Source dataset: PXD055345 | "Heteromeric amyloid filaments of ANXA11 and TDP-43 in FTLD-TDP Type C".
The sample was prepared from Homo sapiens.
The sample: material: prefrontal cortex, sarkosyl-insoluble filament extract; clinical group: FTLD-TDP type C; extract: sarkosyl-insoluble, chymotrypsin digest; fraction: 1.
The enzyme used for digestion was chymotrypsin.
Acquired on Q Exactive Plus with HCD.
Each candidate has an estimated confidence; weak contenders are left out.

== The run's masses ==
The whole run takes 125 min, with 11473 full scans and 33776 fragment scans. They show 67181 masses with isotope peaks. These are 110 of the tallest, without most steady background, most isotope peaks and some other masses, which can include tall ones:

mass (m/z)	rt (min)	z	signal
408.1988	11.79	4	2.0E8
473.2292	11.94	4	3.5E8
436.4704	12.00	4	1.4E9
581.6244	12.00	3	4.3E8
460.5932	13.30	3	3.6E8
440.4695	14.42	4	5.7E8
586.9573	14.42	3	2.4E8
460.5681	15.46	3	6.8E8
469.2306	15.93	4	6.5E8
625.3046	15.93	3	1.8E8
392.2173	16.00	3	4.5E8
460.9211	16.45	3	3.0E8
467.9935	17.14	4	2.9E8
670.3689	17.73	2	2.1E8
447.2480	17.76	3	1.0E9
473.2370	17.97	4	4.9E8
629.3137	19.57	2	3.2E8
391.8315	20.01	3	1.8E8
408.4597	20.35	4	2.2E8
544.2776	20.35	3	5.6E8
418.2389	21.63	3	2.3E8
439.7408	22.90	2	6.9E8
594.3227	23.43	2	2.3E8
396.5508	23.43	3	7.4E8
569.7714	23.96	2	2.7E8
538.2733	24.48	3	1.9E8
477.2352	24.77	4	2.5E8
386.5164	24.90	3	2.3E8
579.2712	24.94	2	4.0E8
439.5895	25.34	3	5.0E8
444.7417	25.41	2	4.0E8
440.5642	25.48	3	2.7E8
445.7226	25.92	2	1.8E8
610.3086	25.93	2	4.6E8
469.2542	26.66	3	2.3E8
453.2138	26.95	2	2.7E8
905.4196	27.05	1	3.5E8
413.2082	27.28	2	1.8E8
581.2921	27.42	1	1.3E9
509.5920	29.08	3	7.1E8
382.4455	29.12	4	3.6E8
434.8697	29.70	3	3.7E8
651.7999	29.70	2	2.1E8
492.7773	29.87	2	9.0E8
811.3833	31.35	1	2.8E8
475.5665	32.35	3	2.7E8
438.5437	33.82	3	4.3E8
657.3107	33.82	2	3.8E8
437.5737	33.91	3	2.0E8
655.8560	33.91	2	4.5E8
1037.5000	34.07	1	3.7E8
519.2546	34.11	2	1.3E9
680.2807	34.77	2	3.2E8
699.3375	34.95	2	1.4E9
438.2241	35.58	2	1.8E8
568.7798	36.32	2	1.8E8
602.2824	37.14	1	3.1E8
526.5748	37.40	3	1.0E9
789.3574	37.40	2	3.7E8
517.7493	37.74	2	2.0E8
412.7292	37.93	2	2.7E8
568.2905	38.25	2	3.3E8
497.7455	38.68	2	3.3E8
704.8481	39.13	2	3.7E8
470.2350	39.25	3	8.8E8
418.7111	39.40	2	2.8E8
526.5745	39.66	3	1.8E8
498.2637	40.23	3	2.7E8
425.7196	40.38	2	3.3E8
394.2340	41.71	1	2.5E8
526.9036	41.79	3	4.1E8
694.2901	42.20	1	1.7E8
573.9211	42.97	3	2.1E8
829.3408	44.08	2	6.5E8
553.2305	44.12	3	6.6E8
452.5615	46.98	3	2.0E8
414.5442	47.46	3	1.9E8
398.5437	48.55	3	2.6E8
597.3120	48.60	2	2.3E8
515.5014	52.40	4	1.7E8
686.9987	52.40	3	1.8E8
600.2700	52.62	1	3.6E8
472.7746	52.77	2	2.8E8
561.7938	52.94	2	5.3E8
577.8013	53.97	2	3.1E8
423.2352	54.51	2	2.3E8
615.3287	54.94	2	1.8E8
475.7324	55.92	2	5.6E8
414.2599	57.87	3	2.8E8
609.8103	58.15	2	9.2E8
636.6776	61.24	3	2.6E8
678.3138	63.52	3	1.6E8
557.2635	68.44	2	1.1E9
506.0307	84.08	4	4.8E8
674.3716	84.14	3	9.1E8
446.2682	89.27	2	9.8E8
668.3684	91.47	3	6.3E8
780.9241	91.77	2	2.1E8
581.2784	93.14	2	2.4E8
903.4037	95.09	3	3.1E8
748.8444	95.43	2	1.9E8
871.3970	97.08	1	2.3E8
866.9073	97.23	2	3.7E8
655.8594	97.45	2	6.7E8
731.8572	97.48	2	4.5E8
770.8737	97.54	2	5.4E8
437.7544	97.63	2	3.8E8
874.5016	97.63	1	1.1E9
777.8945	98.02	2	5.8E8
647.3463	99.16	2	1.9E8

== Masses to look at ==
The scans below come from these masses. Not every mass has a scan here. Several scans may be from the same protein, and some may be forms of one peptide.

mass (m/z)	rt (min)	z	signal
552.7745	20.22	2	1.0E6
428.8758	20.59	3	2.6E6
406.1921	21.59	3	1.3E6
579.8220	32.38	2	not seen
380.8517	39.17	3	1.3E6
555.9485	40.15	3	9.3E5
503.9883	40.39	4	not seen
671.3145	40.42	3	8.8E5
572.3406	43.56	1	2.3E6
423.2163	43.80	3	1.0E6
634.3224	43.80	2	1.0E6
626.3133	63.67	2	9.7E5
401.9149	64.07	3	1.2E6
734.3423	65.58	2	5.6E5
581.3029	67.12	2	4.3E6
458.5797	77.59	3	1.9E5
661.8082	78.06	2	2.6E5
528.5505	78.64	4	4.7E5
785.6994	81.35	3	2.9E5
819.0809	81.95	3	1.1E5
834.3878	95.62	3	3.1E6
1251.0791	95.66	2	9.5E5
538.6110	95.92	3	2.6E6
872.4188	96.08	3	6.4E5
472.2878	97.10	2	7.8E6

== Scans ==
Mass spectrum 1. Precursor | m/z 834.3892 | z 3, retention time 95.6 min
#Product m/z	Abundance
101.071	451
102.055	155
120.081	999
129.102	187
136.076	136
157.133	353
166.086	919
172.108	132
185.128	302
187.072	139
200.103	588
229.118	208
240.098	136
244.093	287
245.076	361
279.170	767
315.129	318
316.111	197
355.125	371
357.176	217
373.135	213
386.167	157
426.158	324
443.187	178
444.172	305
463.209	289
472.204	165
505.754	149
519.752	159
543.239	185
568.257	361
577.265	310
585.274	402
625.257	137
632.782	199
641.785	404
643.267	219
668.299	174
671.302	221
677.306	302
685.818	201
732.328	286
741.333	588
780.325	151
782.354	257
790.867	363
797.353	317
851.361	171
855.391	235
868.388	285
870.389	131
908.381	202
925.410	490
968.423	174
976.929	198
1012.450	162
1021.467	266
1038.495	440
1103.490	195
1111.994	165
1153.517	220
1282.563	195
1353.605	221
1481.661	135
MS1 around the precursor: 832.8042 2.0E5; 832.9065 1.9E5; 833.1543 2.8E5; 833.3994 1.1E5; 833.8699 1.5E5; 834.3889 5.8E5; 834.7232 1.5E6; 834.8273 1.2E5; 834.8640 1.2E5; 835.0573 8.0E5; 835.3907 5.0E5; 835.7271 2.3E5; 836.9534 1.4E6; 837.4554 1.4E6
Ion assignments:
166.09	y1
279.17	y2
200.10	b2
585.27	b5
797.35	b7
868.39	b8
925.41	b9
463.21	b9 2+
1038.50	b10
519.75	b10 2+
1153.52	b11
577.27	b11 2+
1282.56	b12
641.79	b12 2+
1353.61	b13
677.31	b13 2+
1481.66	b14
741.33	b14 2+
790.87	b15 2+
855.39	b16 2+
976.93	b18 2+
1012.45	b19 2+
1111.99	b21 2+
780.33	b7-NH3
851.36	b8-NH3
908.38	b9-NH3
1021.47	b10-NH3
632.78	b12-H2O 2+
668.30	b13-H2O 2+
732.33	b14-H2O 2+
782.35	b15-NH3 2+
968.42	b18-NH3 2+
1103.49	b21-NH3 2+
101.07	a1
172.11	a2
157.13	int. AL-CO
185.13	int. AL
187.07	int. DA
229.12	int. ID
244.09	int. QD
245.08	int. DE
315.13	int. QDA
316.11	int. DEA
355.13	int. EQD-H2O
357.18	int. QVE
373.14	int. EQD
386.17	int. DAQA
443.19	int. QDAQ
444.17	int. DEAQ
472.20	int. VEQD
102.06	E immonium
120.08	F immonium
Interpretation: QANRDPDAGIDEAQVEQDAQALF (firm, 99%)

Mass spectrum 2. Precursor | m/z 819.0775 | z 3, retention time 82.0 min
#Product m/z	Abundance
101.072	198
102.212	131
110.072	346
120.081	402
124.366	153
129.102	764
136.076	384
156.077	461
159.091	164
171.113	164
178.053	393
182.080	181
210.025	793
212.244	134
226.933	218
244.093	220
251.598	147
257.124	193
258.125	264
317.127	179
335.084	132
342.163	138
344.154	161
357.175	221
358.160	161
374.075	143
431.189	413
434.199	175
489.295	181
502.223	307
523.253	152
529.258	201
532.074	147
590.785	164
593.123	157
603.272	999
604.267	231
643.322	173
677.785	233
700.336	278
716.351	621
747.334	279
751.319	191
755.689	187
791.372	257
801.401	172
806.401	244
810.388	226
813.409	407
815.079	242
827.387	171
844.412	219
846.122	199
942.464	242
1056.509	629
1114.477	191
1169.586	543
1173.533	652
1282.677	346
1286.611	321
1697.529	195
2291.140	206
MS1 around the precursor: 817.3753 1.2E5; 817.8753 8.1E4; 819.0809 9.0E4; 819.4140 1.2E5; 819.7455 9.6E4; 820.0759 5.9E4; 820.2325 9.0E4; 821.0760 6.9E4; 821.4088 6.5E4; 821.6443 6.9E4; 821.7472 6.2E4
Ion assignments:
156.08	y1
257.12	y2
344.15	y3
431.19	y4
502.22	y5
603.27	y6
716.35	y7
844.41	y8
1173.53	y11
1286.61	y12
643.32	b6
700.34	b7
942.46	b9
1056.51	b11
1169.59	b12
1282.68	b13
806.40	b16 2+
827.39	y8-NH3
358.16	b3-H2O
342.16	b7-NH3 2+
813.41	p-NH3 3+
171.11	int. LG
244.09	int. EGG
357.18	int. GIEG
101.07	Q immonium
110.07	H immonium
Interpretation: KC[Carbamidomethyl]SGPLGIEGGIISNQQITASSTH (firm, 99%)

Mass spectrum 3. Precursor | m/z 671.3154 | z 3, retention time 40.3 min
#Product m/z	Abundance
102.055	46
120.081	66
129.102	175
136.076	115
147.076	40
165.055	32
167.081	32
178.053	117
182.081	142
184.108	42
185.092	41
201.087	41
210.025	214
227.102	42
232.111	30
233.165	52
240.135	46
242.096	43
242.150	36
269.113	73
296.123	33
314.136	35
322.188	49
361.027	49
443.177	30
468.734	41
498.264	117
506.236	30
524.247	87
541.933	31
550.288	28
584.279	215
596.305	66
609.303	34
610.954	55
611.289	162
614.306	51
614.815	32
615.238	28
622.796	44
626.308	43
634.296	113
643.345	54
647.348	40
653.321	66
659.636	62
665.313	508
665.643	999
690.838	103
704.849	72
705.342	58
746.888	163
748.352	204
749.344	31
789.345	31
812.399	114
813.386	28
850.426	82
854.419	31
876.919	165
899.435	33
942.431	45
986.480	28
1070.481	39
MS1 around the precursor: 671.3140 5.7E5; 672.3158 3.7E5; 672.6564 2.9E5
Ion assignments:
182.08	y1
468.73	y7 2+
634.30	y10 2+
690.84	y11 2+
748.35	y12 2+
812.40	y13 2+
541.93	y13 3+
876.92	y14 2+
942.43	y15 2+
506.24	y4-NH3
524.25	y8-H2O 2+
242.10	b2-H2O
615.24	b5-NH3
232.11	a2
665.31	p-H2O 3+
665.64	p-NH3 3+
102.06	E immonium
136.08	Y immonium
Interpretation: QMEKDIAMEQERNARY (firm, 99%)

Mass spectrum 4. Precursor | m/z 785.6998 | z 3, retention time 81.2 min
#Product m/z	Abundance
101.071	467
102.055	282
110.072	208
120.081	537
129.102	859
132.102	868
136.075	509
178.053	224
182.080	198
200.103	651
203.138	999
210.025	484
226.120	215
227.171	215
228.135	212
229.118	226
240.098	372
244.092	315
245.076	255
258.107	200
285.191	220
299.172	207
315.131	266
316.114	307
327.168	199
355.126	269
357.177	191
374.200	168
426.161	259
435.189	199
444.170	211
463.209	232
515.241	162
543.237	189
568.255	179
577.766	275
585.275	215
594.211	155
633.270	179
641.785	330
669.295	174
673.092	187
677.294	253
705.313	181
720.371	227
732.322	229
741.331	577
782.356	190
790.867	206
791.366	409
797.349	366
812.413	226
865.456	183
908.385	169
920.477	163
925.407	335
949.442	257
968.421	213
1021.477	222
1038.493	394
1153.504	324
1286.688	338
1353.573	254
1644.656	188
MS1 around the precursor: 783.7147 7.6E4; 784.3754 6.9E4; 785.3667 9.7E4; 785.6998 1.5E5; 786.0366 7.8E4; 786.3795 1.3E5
Ion assignments:
132.10	y1
203.14	y2
200.10	b2
585.28	b5
797.35	b7
925.41	b9
463.21	b9 2+
1038.49	b10
1153.50	b11
641.79	b12 2+
677.29	b13 2+
741.33	b14 2+
790.87	b15 2+
908.39	b9-NH3
1021.48	b10-NH3
633.27	b12-NH3 2+
732.32	b14-H2O 2+
782.36	b15-NH3 2+
968.42	b18-NH3 2+
101.07	a1
228.14	int. QV
229.12	int. ID
240.10	int. EQ-H2O
244.09	int. QD
245.08	int. DE
258.11	int. EQ
299.17	int. AQV
315.13	int. QDA
316.11	int. DEA
357.18	int. QVE
444.17	int. DEAQ
102.06	E immonium
791.37	b15 2+ isotope
Interpretation: QANRDPDAGIDEAQVEQDAQAL via the M+1 peak (firm, 98%)

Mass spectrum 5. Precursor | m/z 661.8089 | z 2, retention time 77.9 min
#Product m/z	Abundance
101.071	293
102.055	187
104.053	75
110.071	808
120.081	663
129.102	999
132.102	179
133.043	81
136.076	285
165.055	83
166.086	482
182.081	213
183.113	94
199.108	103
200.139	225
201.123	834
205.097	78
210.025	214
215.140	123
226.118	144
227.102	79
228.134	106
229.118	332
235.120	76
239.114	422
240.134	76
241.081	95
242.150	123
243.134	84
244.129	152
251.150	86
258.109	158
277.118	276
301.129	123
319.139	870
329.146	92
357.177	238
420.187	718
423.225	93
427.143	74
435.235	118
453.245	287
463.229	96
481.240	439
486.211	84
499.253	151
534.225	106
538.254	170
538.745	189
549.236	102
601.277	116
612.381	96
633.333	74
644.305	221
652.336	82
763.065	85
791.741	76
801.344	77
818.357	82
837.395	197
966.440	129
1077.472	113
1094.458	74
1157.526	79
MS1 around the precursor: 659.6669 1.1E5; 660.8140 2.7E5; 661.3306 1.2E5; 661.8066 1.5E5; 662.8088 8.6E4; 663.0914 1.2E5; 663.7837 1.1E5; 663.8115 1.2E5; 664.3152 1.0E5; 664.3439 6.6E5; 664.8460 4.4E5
Ion assignments:
166.09	y1
423.23	y3
538.25	y4
837.40	y7
966.44	y8
229.12	b2
357.18	b3
486.21	b4
1157.53	b10
277.12	y2-H2O
633.33	y5-H2O
1077.47	y9-NH3
538.75	y9-H2O 2+
201.12	a2
329.15	int. QEA
101.07	Q immonium
102.06	E immonium
120.08	F immonium
Interpretation: DLQEADLDKEF (firm, 99%)

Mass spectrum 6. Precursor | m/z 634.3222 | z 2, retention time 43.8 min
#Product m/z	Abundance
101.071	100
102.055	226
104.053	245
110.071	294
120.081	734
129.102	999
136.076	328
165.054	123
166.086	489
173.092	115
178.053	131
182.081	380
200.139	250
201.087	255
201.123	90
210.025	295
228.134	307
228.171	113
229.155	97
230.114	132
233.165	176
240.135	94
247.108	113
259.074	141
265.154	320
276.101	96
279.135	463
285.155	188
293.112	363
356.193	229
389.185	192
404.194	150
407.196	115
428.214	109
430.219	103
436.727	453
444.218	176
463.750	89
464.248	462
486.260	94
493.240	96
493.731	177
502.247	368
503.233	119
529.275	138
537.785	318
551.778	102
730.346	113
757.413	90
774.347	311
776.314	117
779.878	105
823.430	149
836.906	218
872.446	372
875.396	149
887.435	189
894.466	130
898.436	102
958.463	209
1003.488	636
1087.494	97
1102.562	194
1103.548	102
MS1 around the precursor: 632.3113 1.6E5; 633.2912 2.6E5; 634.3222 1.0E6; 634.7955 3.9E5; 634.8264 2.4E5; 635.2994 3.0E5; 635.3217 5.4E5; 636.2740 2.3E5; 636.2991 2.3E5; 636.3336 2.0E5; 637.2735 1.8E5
Ion assignments:
166.09	y1
265.15	y2
228.17	b2
757.41	b7
872.45	b8
436.73	b8 2+
1003.49	b9
502.25	b9 2+
1102.56	b10
551.78	b10 2+
428.21	b8-NH3 2+
493.24	b9-H2O 2+
493.73	b9-NH3 2+
102.06	E immonium
104.05	M immonium
120.08	F immonium
Interpretation: KVKGTNEDMVF (firm, 99%)

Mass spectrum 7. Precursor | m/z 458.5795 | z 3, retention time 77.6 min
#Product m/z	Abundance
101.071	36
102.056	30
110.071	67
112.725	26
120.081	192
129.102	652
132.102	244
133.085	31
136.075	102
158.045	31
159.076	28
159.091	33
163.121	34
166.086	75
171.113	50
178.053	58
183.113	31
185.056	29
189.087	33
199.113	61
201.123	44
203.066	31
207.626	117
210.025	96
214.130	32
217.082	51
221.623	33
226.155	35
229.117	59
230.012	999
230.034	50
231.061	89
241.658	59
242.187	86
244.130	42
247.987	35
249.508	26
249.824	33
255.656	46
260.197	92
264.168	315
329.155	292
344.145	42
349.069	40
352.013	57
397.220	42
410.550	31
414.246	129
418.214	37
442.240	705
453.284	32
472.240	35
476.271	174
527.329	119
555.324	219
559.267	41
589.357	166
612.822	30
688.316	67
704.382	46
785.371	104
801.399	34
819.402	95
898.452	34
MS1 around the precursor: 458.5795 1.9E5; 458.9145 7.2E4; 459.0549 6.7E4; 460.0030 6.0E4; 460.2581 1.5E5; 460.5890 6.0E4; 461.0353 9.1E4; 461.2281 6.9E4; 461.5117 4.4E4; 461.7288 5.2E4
Ion assignments:
132.10	y1
476.27	y4
589.36	y5
704.38	y6
819.40	y7
214.13	b2
329.16	b3
442.24	b4
221.62	b4 2+
555.32	b5
785.37	b7
898.45	b8
801.40	y7-H2O
612.82	b11-H2O 2+
414.25	a4
527.33	a5
344.15	int. LDD
472.24	int. DDLK
102.06	E immonium
Interpretation: GRDLLDDLKSEL (good, 85%); or GRDLIDDLKSEL (speculative, 15%)
Mass alone cannot separate the I and L versions.

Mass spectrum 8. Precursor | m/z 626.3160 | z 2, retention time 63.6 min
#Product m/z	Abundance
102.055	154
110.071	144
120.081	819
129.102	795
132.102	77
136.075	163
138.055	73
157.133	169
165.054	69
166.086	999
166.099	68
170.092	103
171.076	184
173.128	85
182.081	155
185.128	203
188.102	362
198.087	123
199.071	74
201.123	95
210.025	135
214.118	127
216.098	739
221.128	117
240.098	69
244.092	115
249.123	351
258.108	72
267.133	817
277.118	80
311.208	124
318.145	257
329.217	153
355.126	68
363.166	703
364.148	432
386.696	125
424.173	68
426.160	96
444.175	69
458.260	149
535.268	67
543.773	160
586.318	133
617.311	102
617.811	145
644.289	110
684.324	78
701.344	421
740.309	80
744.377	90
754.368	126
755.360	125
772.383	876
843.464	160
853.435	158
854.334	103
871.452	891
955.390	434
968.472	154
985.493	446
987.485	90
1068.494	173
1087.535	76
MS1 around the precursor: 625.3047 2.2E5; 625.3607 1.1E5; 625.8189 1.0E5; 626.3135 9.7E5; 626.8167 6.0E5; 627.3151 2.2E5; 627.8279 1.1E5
Ion assignments:
166.09	y1
267.13	y2
329.22	b3
458.26	b4
586.32	b5
701.34	b6
772.38	b7
386.70	b7 2+
871.45	b8
985.49	b9
543.77	b10 2+
249.12	y2-H2O
363.17	y3-H2O
364.15	y3-NH3
311.21	b3-H2O
684.32	b6-NH3
754.37	b7-H2O
755.36	b7-NH3
853.44	b8-H2O
968.47	b9-NH3
617.31	p-H2O 2+
173.13	int. SI-CO
188.10	int. NT-CO
198.09	int. NT-H2O
201.12	int. SI
214.12	int. VN
216.10	int. NT
240.10	int. EQ-H2O
244.09	int. QD
258.11	int. EQ
444.18	int. EQDA
102.06	E immonium
120.08	F immonium
617.81	p-H2O 2+ isotope
Interpretation: KSIEQDAVNTF (firm, 99%)

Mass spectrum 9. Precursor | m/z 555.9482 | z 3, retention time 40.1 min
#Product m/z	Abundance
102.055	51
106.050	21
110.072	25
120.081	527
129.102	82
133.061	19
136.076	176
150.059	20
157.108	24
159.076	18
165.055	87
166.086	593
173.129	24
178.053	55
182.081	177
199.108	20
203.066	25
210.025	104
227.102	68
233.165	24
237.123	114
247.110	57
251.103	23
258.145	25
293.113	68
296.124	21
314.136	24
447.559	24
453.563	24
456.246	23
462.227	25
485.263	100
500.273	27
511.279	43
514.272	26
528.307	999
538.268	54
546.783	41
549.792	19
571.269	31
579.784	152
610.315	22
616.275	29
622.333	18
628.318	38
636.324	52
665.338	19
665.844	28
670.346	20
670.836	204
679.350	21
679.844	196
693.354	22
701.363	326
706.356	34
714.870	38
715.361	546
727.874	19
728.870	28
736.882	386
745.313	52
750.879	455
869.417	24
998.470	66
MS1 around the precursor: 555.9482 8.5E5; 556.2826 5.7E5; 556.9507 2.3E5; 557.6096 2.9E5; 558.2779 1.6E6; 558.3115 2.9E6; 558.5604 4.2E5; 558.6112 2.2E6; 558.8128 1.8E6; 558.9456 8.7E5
Ion assignments:
166.09	y1
237.12	y2
579.78	b10 2+
636.32	b11 2+
679.84	b12 2+
715.36	b13 2+
750.88	b14 2+
571.27	b10-NH3 2+
670.84	b12-H2O 2+
706.36	b13-H2O 2+
159.08	int. SA
102.06	E immonium
120.08	F immonium
Interpretation: TSRSNAQRQEISAAF (good, 90%)

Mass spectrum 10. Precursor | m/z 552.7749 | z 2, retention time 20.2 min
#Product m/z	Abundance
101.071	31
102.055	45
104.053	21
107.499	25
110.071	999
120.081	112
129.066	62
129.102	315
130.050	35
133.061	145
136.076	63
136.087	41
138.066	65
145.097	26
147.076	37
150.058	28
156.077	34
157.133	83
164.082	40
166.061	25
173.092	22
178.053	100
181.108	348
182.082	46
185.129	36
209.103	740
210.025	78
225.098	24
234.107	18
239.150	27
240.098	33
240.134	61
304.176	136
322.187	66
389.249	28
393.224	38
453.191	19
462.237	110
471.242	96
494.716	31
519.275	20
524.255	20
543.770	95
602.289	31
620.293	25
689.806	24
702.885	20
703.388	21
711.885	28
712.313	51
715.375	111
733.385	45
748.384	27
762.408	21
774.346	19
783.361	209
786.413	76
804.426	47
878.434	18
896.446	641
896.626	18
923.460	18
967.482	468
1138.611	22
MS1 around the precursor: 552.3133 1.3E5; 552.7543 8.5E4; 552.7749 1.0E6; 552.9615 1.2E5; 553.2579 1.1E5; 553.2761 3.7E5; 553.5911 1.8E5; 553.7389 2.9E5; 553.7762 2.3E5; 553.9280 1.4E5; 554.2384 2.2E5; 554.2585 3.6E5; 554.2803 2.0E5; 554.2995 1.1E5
Ion assignments:
182.08	y1
783.36	y7
896.45	y8
967.48	y9
209.10	b2
322.19	b3
393.22	b4
923.46	b9
462.24	b9 2+
878.43	y8-H2O
304.18	b3-H2O
181.11	a2
543.77	p-H2O 2+
145.10	int. AT-CO
157.13	int. AL-CO
173.09	int. AT
185.13	int. AL
110.07	H immonium
136.08	Y immonium
Interpretation: HALATRASDY (firm, 99%)

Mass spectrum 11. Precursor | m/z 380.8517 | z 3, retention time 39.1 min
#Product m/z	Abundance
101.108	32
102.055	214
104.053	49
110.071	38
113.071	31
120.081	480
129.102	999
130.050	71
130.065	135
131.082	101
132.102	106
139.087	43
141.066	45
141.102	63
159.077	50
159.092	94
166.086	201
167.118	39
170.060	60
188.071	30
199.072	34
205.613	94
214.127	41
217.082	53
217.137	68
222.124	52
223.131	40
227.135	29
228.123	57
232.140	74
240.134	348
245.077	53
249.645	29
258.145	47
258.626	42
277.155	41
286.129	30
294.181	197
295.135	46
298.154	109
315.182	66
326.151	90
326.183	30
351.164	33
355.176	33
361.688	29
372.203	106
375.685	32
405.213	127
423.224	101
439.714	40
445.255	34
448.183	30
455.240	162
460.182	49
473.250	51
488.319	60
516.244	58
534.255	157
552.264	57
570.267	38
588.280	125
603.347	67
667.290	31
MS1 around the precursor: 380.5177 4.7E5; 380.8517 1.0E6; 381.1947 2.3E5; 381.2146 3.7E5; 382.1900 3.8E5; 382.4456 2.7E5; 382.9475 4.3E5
Ion assignments:
166.09	y1
294.18	y2
423.22	y3
552.26	y4
667.29	y5
315.18	b2
372.20	b3
473.25	b4
588.28	b5
277.16	y2-NH3
405.21	y3-H2O
534.26	y4-H2O
298.15	b2-NH3
355.18	b3-NH3
455.24	b4-H2O
228.12	b4-H2O 2+
570.27	b5-H2O
286.13	b5-NH3 2+
101.11	a1
445.26	a4
460.18	int. WGTD
102.06	E immonium
120.08	F immonium
159.09	W immonium
Interpretation: KWGTDEEKF via the M+1 peak (firm, 99%)

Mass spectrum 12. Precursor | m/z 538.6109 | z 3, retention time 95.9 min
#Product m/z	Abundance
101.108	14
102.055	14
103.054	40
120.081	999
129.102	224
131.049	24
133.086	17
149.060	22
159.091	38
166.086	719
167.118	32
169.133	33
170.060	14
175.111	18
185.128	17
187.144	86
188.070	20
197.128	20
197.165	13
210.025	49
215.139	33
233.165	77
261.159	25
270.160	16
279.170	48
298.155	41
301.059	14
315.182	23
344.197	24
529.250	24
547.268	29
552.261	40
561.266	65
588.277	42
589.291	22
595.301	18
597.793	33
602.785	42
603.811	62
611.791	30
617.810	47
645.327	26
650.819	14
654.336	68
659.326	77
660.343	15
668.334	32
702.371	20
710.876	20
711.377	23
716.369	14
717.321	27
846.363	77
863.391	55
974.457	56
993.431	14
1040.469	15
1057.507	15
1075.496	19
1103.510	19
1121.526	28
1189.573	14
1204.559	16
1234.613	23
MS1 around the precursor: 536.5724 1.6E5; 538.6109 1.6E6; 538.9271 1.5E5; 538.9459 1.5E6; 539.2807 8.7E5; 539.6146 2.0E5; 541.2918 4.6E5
Ion assignments:
166.09	y1
279.17	y2
315.18	b2
588.28	b5
717.32	b6
846.36	b7
974.46	b8
1121.53	b9
561.27	b9 2+
1234.61	b10
617.81	b10 2+
668.33	b11 2+
261.16	y2-H2O
298.16	b2-NH3
1103.51	b9-H2O
552.26	b9-H2O 2+
659.33	b11-H2O 2+
101.11	a1
187.14	int. IT-CO
197.13	int. IT-H2O
215.14	int. IT
102.06	E immonium
120.08	F immonium
159.09	W immonium
Interpretation: KWGTDEEKFITIF (firm, 99%)

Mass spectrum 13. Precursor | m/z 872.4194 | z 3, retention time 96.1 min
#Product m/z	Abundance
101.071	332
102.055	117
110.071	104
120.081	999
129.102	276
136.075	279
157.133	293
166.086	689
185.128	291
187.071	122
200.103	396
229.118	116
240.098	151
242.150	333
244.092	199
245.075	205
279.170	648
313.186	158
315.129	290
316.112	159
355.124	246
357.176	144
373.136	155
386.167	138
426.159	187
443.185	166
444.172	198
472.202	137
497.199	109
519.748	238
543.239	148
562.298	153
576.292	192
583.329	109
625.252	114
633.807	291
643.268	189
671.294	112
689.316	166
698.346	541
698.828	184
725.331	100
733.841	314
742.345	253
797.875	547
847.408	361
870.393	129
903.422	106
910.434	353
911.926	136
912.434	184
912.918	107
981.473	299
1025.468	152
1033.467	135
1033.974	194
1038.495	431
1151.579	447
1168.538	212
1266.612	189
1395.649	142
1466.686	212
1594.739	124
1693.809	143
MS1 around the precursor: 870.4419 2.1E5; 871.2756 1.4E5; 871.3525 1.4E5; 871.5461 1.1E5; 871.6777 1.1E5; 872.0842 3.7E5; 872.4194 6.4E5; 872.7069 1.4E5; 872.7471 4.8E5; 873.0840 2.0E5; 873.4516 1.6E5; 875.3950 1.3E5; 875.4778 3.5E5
Ion assignments:
166.09	y1
279.17	y2
242.15	b2
313.19	b3
583.33	b5
910.43	b8
981.47	b9
1038.50	b10
519.75	b10 2+
1151.58	b11
576.29	b11 2+
1266.61	b12
633.81	b12 2+
1395.65	b13
1466.69	b14
733.84	b14 2+
1594.74	b15
797.88	b15 2+
1693.81	b16
847.41	b16 2+
911.93	b17 2+
1033.47	b19 2+
1168.54	b22 2+
903.42	y8-H2O
689.32	b13-H2O 2+
725.33	b14-NH3 2+
157.13	int. AL-CO
185.13	int. AL
187.07	int. DA
200.10	int. QA
229.12	int. ID
244.09	int. QD
245.08	int. DE
315.13	int. QDA
316.11	int. DEA
355.12	int. EQD-H2O
357.18	int. QVE
373.14	int. EQD
386.17	int. DAQA
443.19	int. QDAQ
444.17	int. DEAQ
472.20	int. VEQD
101.07	Q immonium
102.06	E immonium
120.08	F immonium
912.43	b17 2+ isotope
1033.97	b19 2+ isotope
Interpretation: LQANRDPDAGIDEAQVEQDAQALF via the M+1 peak (firm, 99%)

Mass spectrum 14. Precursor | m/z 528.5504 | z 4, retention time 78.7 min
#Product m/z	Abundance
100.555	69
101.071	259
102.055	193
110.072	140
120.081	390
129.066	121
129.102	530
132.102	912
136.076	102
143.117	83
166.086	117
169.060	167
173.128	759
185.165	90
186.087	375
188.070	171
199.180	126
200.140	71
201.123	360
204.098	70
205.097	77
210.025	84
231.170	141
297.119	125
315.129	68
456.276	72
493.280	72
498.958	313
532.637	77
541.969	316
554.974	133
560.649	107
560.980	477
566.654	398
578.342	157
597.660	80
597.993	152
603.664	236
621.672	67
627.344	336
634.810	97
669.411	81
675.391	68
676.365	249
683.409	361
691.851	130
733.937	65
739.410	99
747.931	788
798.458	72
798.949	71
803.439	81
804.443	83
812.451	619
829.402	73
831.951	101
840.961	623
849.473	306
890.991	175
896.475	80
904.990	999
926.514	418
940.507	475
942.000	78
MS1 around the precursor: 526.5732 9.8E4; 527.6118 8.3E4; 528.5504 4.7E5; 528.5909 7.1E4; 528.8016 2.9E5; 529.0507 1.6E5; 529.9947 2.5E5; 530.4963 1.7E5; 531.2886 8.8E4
Ion assignments:
132.10	y1
231.17	y2
578.34	b9 2+
683.41	b11 2+
747.93	b12 2+
498.96	b12 3+
812.45	b13 2+
541.97	b13 3+
840.96	b14 2+
560.98	b14 3+
904.99	b15 2+
603.66	b15 3+
940.51	b16 2+
627.34	b16 3+
120.08	b2-H2O 2+
739.41	b12-NH3 2+
803.44	b13-H2O 2+
831.95	b14-H2O 2+
896.48	b15-NH3 2+
173.13	int. SI-CO
186.09	int. GQ
201.12	int. SI
297.12	int. EGQ-H2O
315.13	int. EGQ
101.07	Q immonium
102.06	E immonium
Interpretation: KQIRSIRC[Carbamidomethyl]LPLEEGQAVL via the M+1 peak (good, 90%)

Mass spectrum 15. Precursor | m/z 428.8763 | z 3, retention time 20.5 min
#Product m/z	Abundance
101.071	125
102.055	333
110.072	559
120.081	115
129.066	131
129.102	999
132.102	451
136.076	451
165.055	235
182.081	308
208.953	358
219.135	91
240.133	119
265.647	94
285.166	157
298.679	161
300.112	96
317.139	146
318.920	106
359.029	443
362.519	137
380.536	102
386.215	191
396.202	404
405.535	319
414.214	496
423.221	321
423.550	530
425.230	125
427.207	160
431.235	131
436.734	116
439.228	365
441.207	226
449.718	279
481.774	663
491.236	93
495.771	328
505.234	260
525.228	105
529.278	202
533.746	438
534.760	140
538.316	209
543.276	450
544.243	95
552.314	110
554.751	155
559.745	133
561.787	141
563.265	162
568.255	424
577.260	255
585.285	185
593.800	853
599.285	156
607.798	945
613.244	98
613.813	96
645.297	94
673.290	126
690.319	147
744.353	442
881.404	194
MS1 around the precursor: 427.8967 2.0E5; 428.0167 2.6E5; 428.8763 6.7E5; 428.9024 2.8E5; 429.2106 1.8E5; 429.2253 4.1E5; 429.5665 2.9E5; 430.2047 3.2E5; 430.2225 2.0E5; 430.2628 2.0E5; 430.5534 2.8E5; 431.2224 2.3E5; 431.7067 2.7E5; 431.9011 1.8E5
Ion assignments:
132.10	y1
219.14	y2
317.14	b2
881.40	b7
441.21	b7 2+
505.23	b8 2+
533.75	b9 2+
577.26	b10 2+
300.11	b2-NH3
525.23	b9-NH3 2+
568.26	b10-H2O 2+
101.07	Q immonium
102.06	E immonium
110.07	H immonium
Interpretation: C[Carbamidomethyl]RLQGEHQGSL (firm, 99%)

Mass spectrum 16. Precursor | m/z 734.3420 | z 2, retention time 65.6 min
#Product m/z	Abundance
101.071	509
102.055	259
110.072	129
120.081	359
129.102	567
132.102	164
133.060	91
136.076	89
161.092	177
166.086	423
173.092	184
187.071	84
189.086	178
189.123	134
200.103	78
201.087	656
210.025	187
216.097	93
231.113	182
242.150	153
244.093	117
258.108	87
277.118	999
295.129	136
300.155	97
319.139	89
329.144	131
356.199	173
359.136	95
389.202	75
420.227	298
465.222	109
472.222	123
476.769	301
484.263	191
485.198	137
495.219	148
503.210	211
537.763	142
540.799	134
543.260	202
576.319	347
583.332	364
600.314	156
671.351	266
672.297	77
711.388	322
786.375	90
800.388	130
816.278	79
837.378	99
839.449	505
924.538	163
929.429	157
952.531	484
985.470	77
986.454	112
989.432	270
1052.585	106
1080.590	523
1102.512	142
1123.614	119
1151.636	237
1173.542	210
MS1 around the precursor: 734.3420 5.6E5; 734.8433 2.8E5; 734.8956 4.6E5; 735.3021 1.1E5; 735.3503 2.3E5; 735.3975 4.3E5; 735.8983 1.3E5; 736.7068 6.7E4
Ion assignments:
166.09	y1
295.13	y2
837.38	y7
189.09	b2
503.21	b5
989.43	b9
495.22	b9 2+
1102.51	b10
1173.54	b11
277.12	y2-H2O
485.20	b5-H2O
161.09	a2
359.14	int. PTC[Carbamidomethyl]
472.22	int. PTC[Carbamidomethyl]L
543.26	int. PTC[Carbamidomethyl]LA
672.30	int. PTC[Carbamidomethyl]LAE
101.07	Q immonium
102.06	E immonium
120.08	F immonium
Interpretation: TSQDAKPTC[Carbamidomethyl]LAEF (firm, 99%)

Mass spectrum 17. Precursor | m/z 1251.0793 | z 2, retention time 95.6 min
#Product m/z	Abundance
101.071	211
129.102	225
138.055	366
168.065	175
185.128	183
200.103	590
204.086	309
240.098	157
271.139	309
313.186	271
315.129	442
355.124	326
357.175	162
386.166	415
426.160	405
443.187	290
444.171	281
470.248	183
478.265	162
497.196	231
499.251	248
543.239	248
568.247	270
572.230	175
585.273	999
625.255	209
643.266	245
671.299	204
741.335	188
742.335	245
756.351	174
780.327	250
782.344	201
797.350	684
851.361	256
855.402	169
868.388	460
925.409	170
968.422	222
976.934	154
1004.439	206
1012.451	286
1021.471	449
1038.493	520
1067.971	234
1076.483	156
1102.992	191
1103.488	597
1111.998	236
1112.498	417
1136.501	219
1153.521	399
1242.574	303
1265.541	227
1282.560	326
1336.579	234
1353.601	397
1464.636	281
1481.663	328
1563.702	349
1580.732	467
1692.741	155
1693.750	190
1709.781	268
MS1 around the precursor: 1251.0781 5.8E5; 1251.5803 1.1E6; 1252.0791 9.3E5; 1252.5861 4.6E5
The same neutral mass as scan 1, in a different charge state and at about the same time. The peaks in common include scan 1's b11, b12, b13, b14, b14 2+, b18 2+, b19 2+ and b21 2+.
Ion assignments:
478.27	y4
200.10	b2
470.25	b4
585.27	b5
797.35	b7
868.39	b8
925.41	b9
1038.49	b10
1153.52	b11
1282.56	b12
1353.60	b13
1481.66	b14
741.34	b14 2+
1580.73	b15
1709.78	b16
976.93	b18 2+
1012.45	b19 2+
1076.48	b20 2+
1112.00	b21 2+
568.25	b5-NH3
780.33	b7-NH3
851.36	b8-NH3
1021.47	b10-NH3
1136.50	b11-NH3
1265.54	b12-NH3
1336.58	b13-NH3
1464.64	b14-NH3
1563.70	b15-NH3
782.34	b15-NH3 2+
1692.74	b16-NH3
968.42	b18-NH3 2+
1067.97	b20-NH3 2+
1102.99	b21-H2O 2+
1103.49	b21-NH3 2+
101.07	a1
1242.57	p-NH3 2+
185.13	int. AL
271.14	int. AQA
313.19	int. QAL
315.13	int. QDA
357.18	int. QVE
386.17	int. DAQA
443.19	int. QDAQ
444.17	int. DEAQ
1112.50	b21 2+ isotope
1693.75	b16-NH3 isotope
Interpretation: QANRDPDAGIDEAQVEQDAQALF (firm, 99%)

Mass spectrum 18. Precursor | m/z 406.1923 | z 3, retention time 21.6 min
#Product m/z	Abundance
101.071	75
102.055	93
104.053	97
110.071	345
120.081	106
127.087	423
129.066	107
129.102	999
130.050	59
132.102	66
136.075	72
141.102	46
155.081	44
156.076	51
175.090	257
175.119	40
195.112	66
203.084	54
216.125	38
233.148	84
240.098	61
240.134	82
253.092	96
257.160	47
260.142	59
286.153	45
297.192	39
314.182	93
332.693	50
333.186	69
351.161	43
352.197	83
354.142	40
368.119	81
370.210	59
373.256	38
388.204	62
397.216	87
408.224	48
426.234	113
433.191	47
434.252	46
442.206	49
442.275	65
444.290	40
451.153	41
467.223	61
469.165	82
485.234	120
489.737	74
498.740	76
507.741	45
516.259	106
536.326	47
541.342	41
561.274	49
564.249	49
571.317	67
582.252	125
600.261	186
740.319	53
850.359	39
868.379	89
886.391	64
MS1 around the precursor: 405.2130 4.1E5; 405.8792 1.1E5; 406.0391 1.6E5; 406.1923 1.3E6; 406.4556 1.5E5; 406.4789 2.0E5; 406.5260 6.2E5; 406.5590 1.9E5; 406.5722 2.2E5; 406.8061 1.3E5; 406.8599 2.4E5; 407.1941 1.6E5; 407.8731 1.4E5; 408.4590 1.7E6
Ion assignments:
132.10	y1
233.15	y2
370.21	y3
485.23	y4
600.26	y5
351.16	y6 2+
886.39	y9
507.74	y10 2+
203.08	b2
388.20	b4
516.26	b6
352.20	y3-H2O
467.22	y4-H2O
582.25	y5-H2O
740.32	y7-H2O
868.38	y9-H2O
498.74	y10-H2O 2+
442.21	b5-NH3
175.09	a2
257.16	int. KGA
314.18	int. KGAG
354.14	int. DHT
368.12	int. DDH
469.17	int. TDDH
104.05	M immonium
110.07	H immonium
Interpretation: AMKGAGTDDHTL (firm, 99%)

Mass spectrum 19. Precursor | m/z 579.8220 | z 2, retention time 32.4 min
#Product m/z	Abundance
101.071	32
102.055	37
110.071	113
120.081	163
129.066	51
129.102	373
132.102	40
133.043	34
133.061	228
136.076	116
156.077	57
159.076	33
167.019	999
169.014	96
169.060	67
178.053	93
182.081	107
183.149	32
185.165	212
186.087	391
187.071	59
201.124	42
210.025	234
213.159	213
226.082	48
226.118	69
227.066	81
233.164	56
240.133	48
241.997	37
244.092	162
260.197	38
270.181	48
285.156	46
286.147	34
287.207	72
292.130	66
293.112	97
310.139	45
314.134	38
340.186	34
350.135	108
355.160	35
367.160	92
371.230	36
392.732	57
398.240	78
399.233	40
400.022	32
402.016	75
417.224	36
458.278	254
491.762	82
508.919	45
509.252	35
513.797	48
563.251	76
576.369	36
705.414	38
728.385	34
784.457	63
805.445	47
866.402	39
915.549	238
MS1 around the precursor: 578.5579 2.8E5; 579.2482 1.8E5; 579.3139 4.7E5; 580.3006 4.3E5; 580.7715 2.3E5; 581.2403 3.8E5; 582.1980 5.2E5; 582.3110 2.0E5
Ion assignments:
132.10	y1
260.20	y2
576.37	y5
705.41	y6
915.55	y8
458.28	y8 2+
244.09	b2
513.80	y9-NH3 2+
226.08	b2-H2O
227.07	b2-NH3
101.07	Q immonium
102.06	E immonium
Interpretation: DQPLEKSTKL (firm, 99%)

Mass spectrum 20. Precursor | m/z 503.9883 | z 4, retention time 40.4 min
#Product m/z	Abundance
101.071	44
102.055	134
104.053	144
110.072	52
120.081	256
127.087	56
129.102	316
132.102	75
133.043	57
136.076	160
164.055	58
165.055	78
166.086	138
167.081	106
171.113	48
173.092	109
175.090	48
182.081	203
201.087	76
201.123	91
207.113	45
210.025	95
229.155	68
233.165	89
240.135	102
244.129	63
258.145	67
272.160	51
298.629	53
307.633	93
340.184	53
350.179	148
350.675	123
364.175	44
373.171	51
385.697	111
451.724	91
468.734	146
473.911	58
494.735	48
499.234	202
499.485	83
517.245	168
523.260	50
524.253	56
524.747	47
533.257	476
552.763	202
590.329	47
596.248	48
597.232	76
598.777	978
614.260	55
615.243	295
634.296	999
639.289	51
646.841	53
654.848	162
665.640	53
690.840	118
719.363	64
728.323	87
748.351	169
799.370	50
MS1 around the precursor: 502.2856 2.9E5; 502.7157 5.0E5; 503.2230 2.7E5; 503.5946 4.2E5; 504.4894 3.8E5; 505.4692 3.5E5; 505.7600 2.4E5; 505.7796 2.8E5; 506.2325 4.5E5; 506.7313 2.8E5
Ion assignments:
182.08	y1
523.26	y4
340.18	y5 2+
468.73	y7 2+
533.26	y8 2+
598.78	y9 2+
634.30	y10 2+
690.84	y11 2+
748.35	y12 2+
499.23	y12 3+
517.25	b4
524.25	y8-H2O 2+
524.75	y8-NH3 2+
614.26	b5-H2O
615.24	b5-NH3
307.63	b5-H2O 2+
728.32	b6-NH3
364.18	b6-H2O 2+
799.37	b7-NH3
101.07	a1
499.49	p-NH3 4+
240.14	int. EK-H2O
244.13	int. KD
258.15	int. EK
373.17	int. EKD
102.06	E immonium
104.05	M immonium
136.08	Y immonium
Interpretation: QMEKDIAMEQERNARY via the M+1 peak (firm, 99%)

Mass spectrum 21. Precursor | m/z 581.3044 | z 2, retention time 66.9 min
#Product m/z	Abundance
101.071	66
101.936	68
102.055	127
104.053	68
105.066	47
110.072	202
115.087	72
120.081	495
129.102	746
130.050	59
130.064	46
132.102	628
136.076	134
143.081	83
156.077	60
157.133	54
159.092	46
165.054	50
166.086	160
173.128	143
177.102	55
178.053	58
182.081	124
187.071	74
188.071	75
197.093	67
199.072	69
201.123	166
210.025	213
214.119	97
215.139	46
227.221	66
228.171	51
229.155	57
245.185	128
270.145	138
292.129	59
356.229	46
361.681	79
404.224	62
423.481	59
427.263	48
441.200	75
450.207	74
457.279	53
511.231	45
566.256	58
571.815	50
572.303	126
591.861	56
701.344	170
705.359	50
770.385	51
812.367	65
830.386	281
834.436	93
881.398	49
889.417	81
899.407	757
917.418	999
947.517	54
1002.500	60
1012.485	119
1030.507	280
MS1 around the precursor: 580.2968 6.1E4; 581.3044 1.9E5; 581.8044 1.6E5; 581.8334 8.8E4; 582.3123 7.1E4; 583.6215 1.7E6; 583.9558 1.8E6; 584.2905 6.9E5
Ion assignments:
132.10	y1
245.19	y2
356.23	b4
457.28	b5
572.30	b6
701.34	b7
830.39	b8
917.42	b9
1030.51	b10
899.41	b9-H2O
450.21	b9-H2O 2+
1012.49	b10-H2O
173.13	int. SI-CO
201.12	int. SI
102.06	E immonium
Interpretation: KGLGTDEESIL (fair, 80%); or KGLGTDEDTII (speculative, 20%)
More than one peptide fits the precursor and some of the fragments.

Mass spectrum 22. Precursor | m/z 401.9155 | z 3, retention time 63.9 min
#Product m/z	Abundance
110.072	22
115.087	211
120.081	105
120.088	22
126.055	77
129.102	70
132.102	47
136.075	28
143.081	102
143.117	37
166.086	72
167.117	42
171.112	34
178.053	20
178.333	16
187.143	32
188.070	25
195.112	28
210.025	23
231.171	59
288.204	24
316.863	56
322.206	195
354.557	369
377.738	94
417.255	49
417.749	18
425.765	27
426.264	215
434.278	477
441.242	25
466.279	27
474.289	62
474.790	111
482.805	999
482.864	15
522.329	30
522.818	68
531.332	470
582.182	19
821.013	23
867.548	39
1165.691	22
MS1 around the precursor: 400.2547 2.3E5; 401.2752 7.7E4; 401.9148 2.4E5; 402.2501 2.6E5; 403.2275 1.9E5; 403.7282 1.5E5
Ion assignments:
132.10	y1
288.20	y2
867.55	y8
434.28	y8 2+
482.81	y9 2+
322.21	y9 3+
531.33	y10 2+
354.56	y10 3+
143.08	b2
425.77	y8-NH3 2+
474.29	y9-NH3 2+
522.82	y10-NH3 2+
115.09	a2
143.12	int. GL-CO
167.12	int. PP-CO
171.11	int. GL
195.11	int. PP
Interpretation: AAPPPGLGRVRL (good, 90%)

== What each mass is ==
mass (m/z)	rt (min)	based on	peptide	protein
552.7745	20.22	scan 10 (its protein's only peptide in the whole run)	HALATRASDY	PSD (or a close relative) (rests on one peptide)
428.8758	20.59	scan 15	C[Carbamidomethyl]RLQGEHQGSL	PTK2B
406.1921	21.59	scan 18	AMKGAGTDDHTL	ANXA5
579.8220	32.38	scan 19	DQPLEKSTKL	AKAP10
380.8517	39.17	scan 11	KWGTDEEKF via the M+1 peak	ANXA5
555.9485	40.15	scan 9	TSRSNAQRQEISAAF	ANXA5
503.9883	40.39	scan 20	QMEKDIAMEQERNARY via the M+1 peak	PTK2B
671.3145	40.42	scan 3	QMEKDIAMEQERNARY	PTK2B
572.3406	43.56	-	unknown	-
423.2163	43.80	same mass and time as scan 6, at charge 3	KVKGTNEDMVF	EDIL3
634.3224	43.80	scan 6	KVKGTNEDMVF	EDIL3
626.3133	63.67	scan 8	KSIEQDAVNTF	AKAP10
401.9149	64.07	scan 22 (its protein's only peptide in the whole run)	AAPPPGLGRVRL	GPR62 (rests on one peptide)
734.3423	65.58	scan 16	TSQDAKPTC[Carbamidomethyl]LAEF	PTK2B
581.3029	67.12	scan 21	KGLGTDEESIL (uncertain)	ANXA5, if the peptide is right
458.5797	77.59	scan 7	GRDLLDDLKSEL	ANXA5 (or a close relative)
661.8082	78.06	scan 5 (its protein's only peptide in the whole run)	DLQEADLDKEF	OGDHL (rests on one peptide)
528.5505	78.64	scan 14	KQIRSIRC[Carbamidomethyl]LPLEEGQAVL via the M+1 peak	PTK2B
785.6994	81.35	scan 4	QANRDPDAGIDEAQVEQDAQAL via the M+1 peak	ANXA5
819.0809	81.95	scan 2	KC[Carbamidomethyl]SGPLGIEGGIISNQQITASSTH	EDIL3
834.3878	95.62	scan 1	QANRDPDAGIDEAQVEQDAQALF	ANXA5
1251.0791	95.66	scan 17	QANRDPDAGIDEAQVEQDAQALF	ANXA5
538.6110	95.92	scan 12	KWGTDEEKFITIF	ANXA5
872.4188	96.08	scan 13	LQANRDPDAGIDEAQVEQDAQALF via the M+1 peak	ANXA5
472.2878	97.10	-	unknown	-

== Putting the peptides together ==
- Scans 1, 4, 7, 9, 11, 12, 13, 17 and 18: 8 peptides of Annexin A5 (ANXA5, P08758). These scans cover residues 43-57, 62-73, 157-180, 186-198 and 258-269 of its 320 residues. 1 of the peptides could also come from a close relative. Scan 21 may belong here too.
- Scans 2 and 6: 2 peptides of EGF-like repeat and discoidin I-like domain-containing protein 3 (EDIL3, O43854). These scans cover residues 157-180 and 261-271 of its 480 residues.
- Scans 3, 14, 15, 16 and 20: 4 peptides of Protein-tyrosine kinase 2-beta (PTK2B, Q14289). These scans cover residues 290-320, 352-362 and 684-699 of its 1009 residues.
- Scans 8 and 19: 2 peptides of A-kinase anchor protein 10, mitochondrial (AKAP10, O43572). These scans cover residues 292-302 and 653-662 of its 662 residues.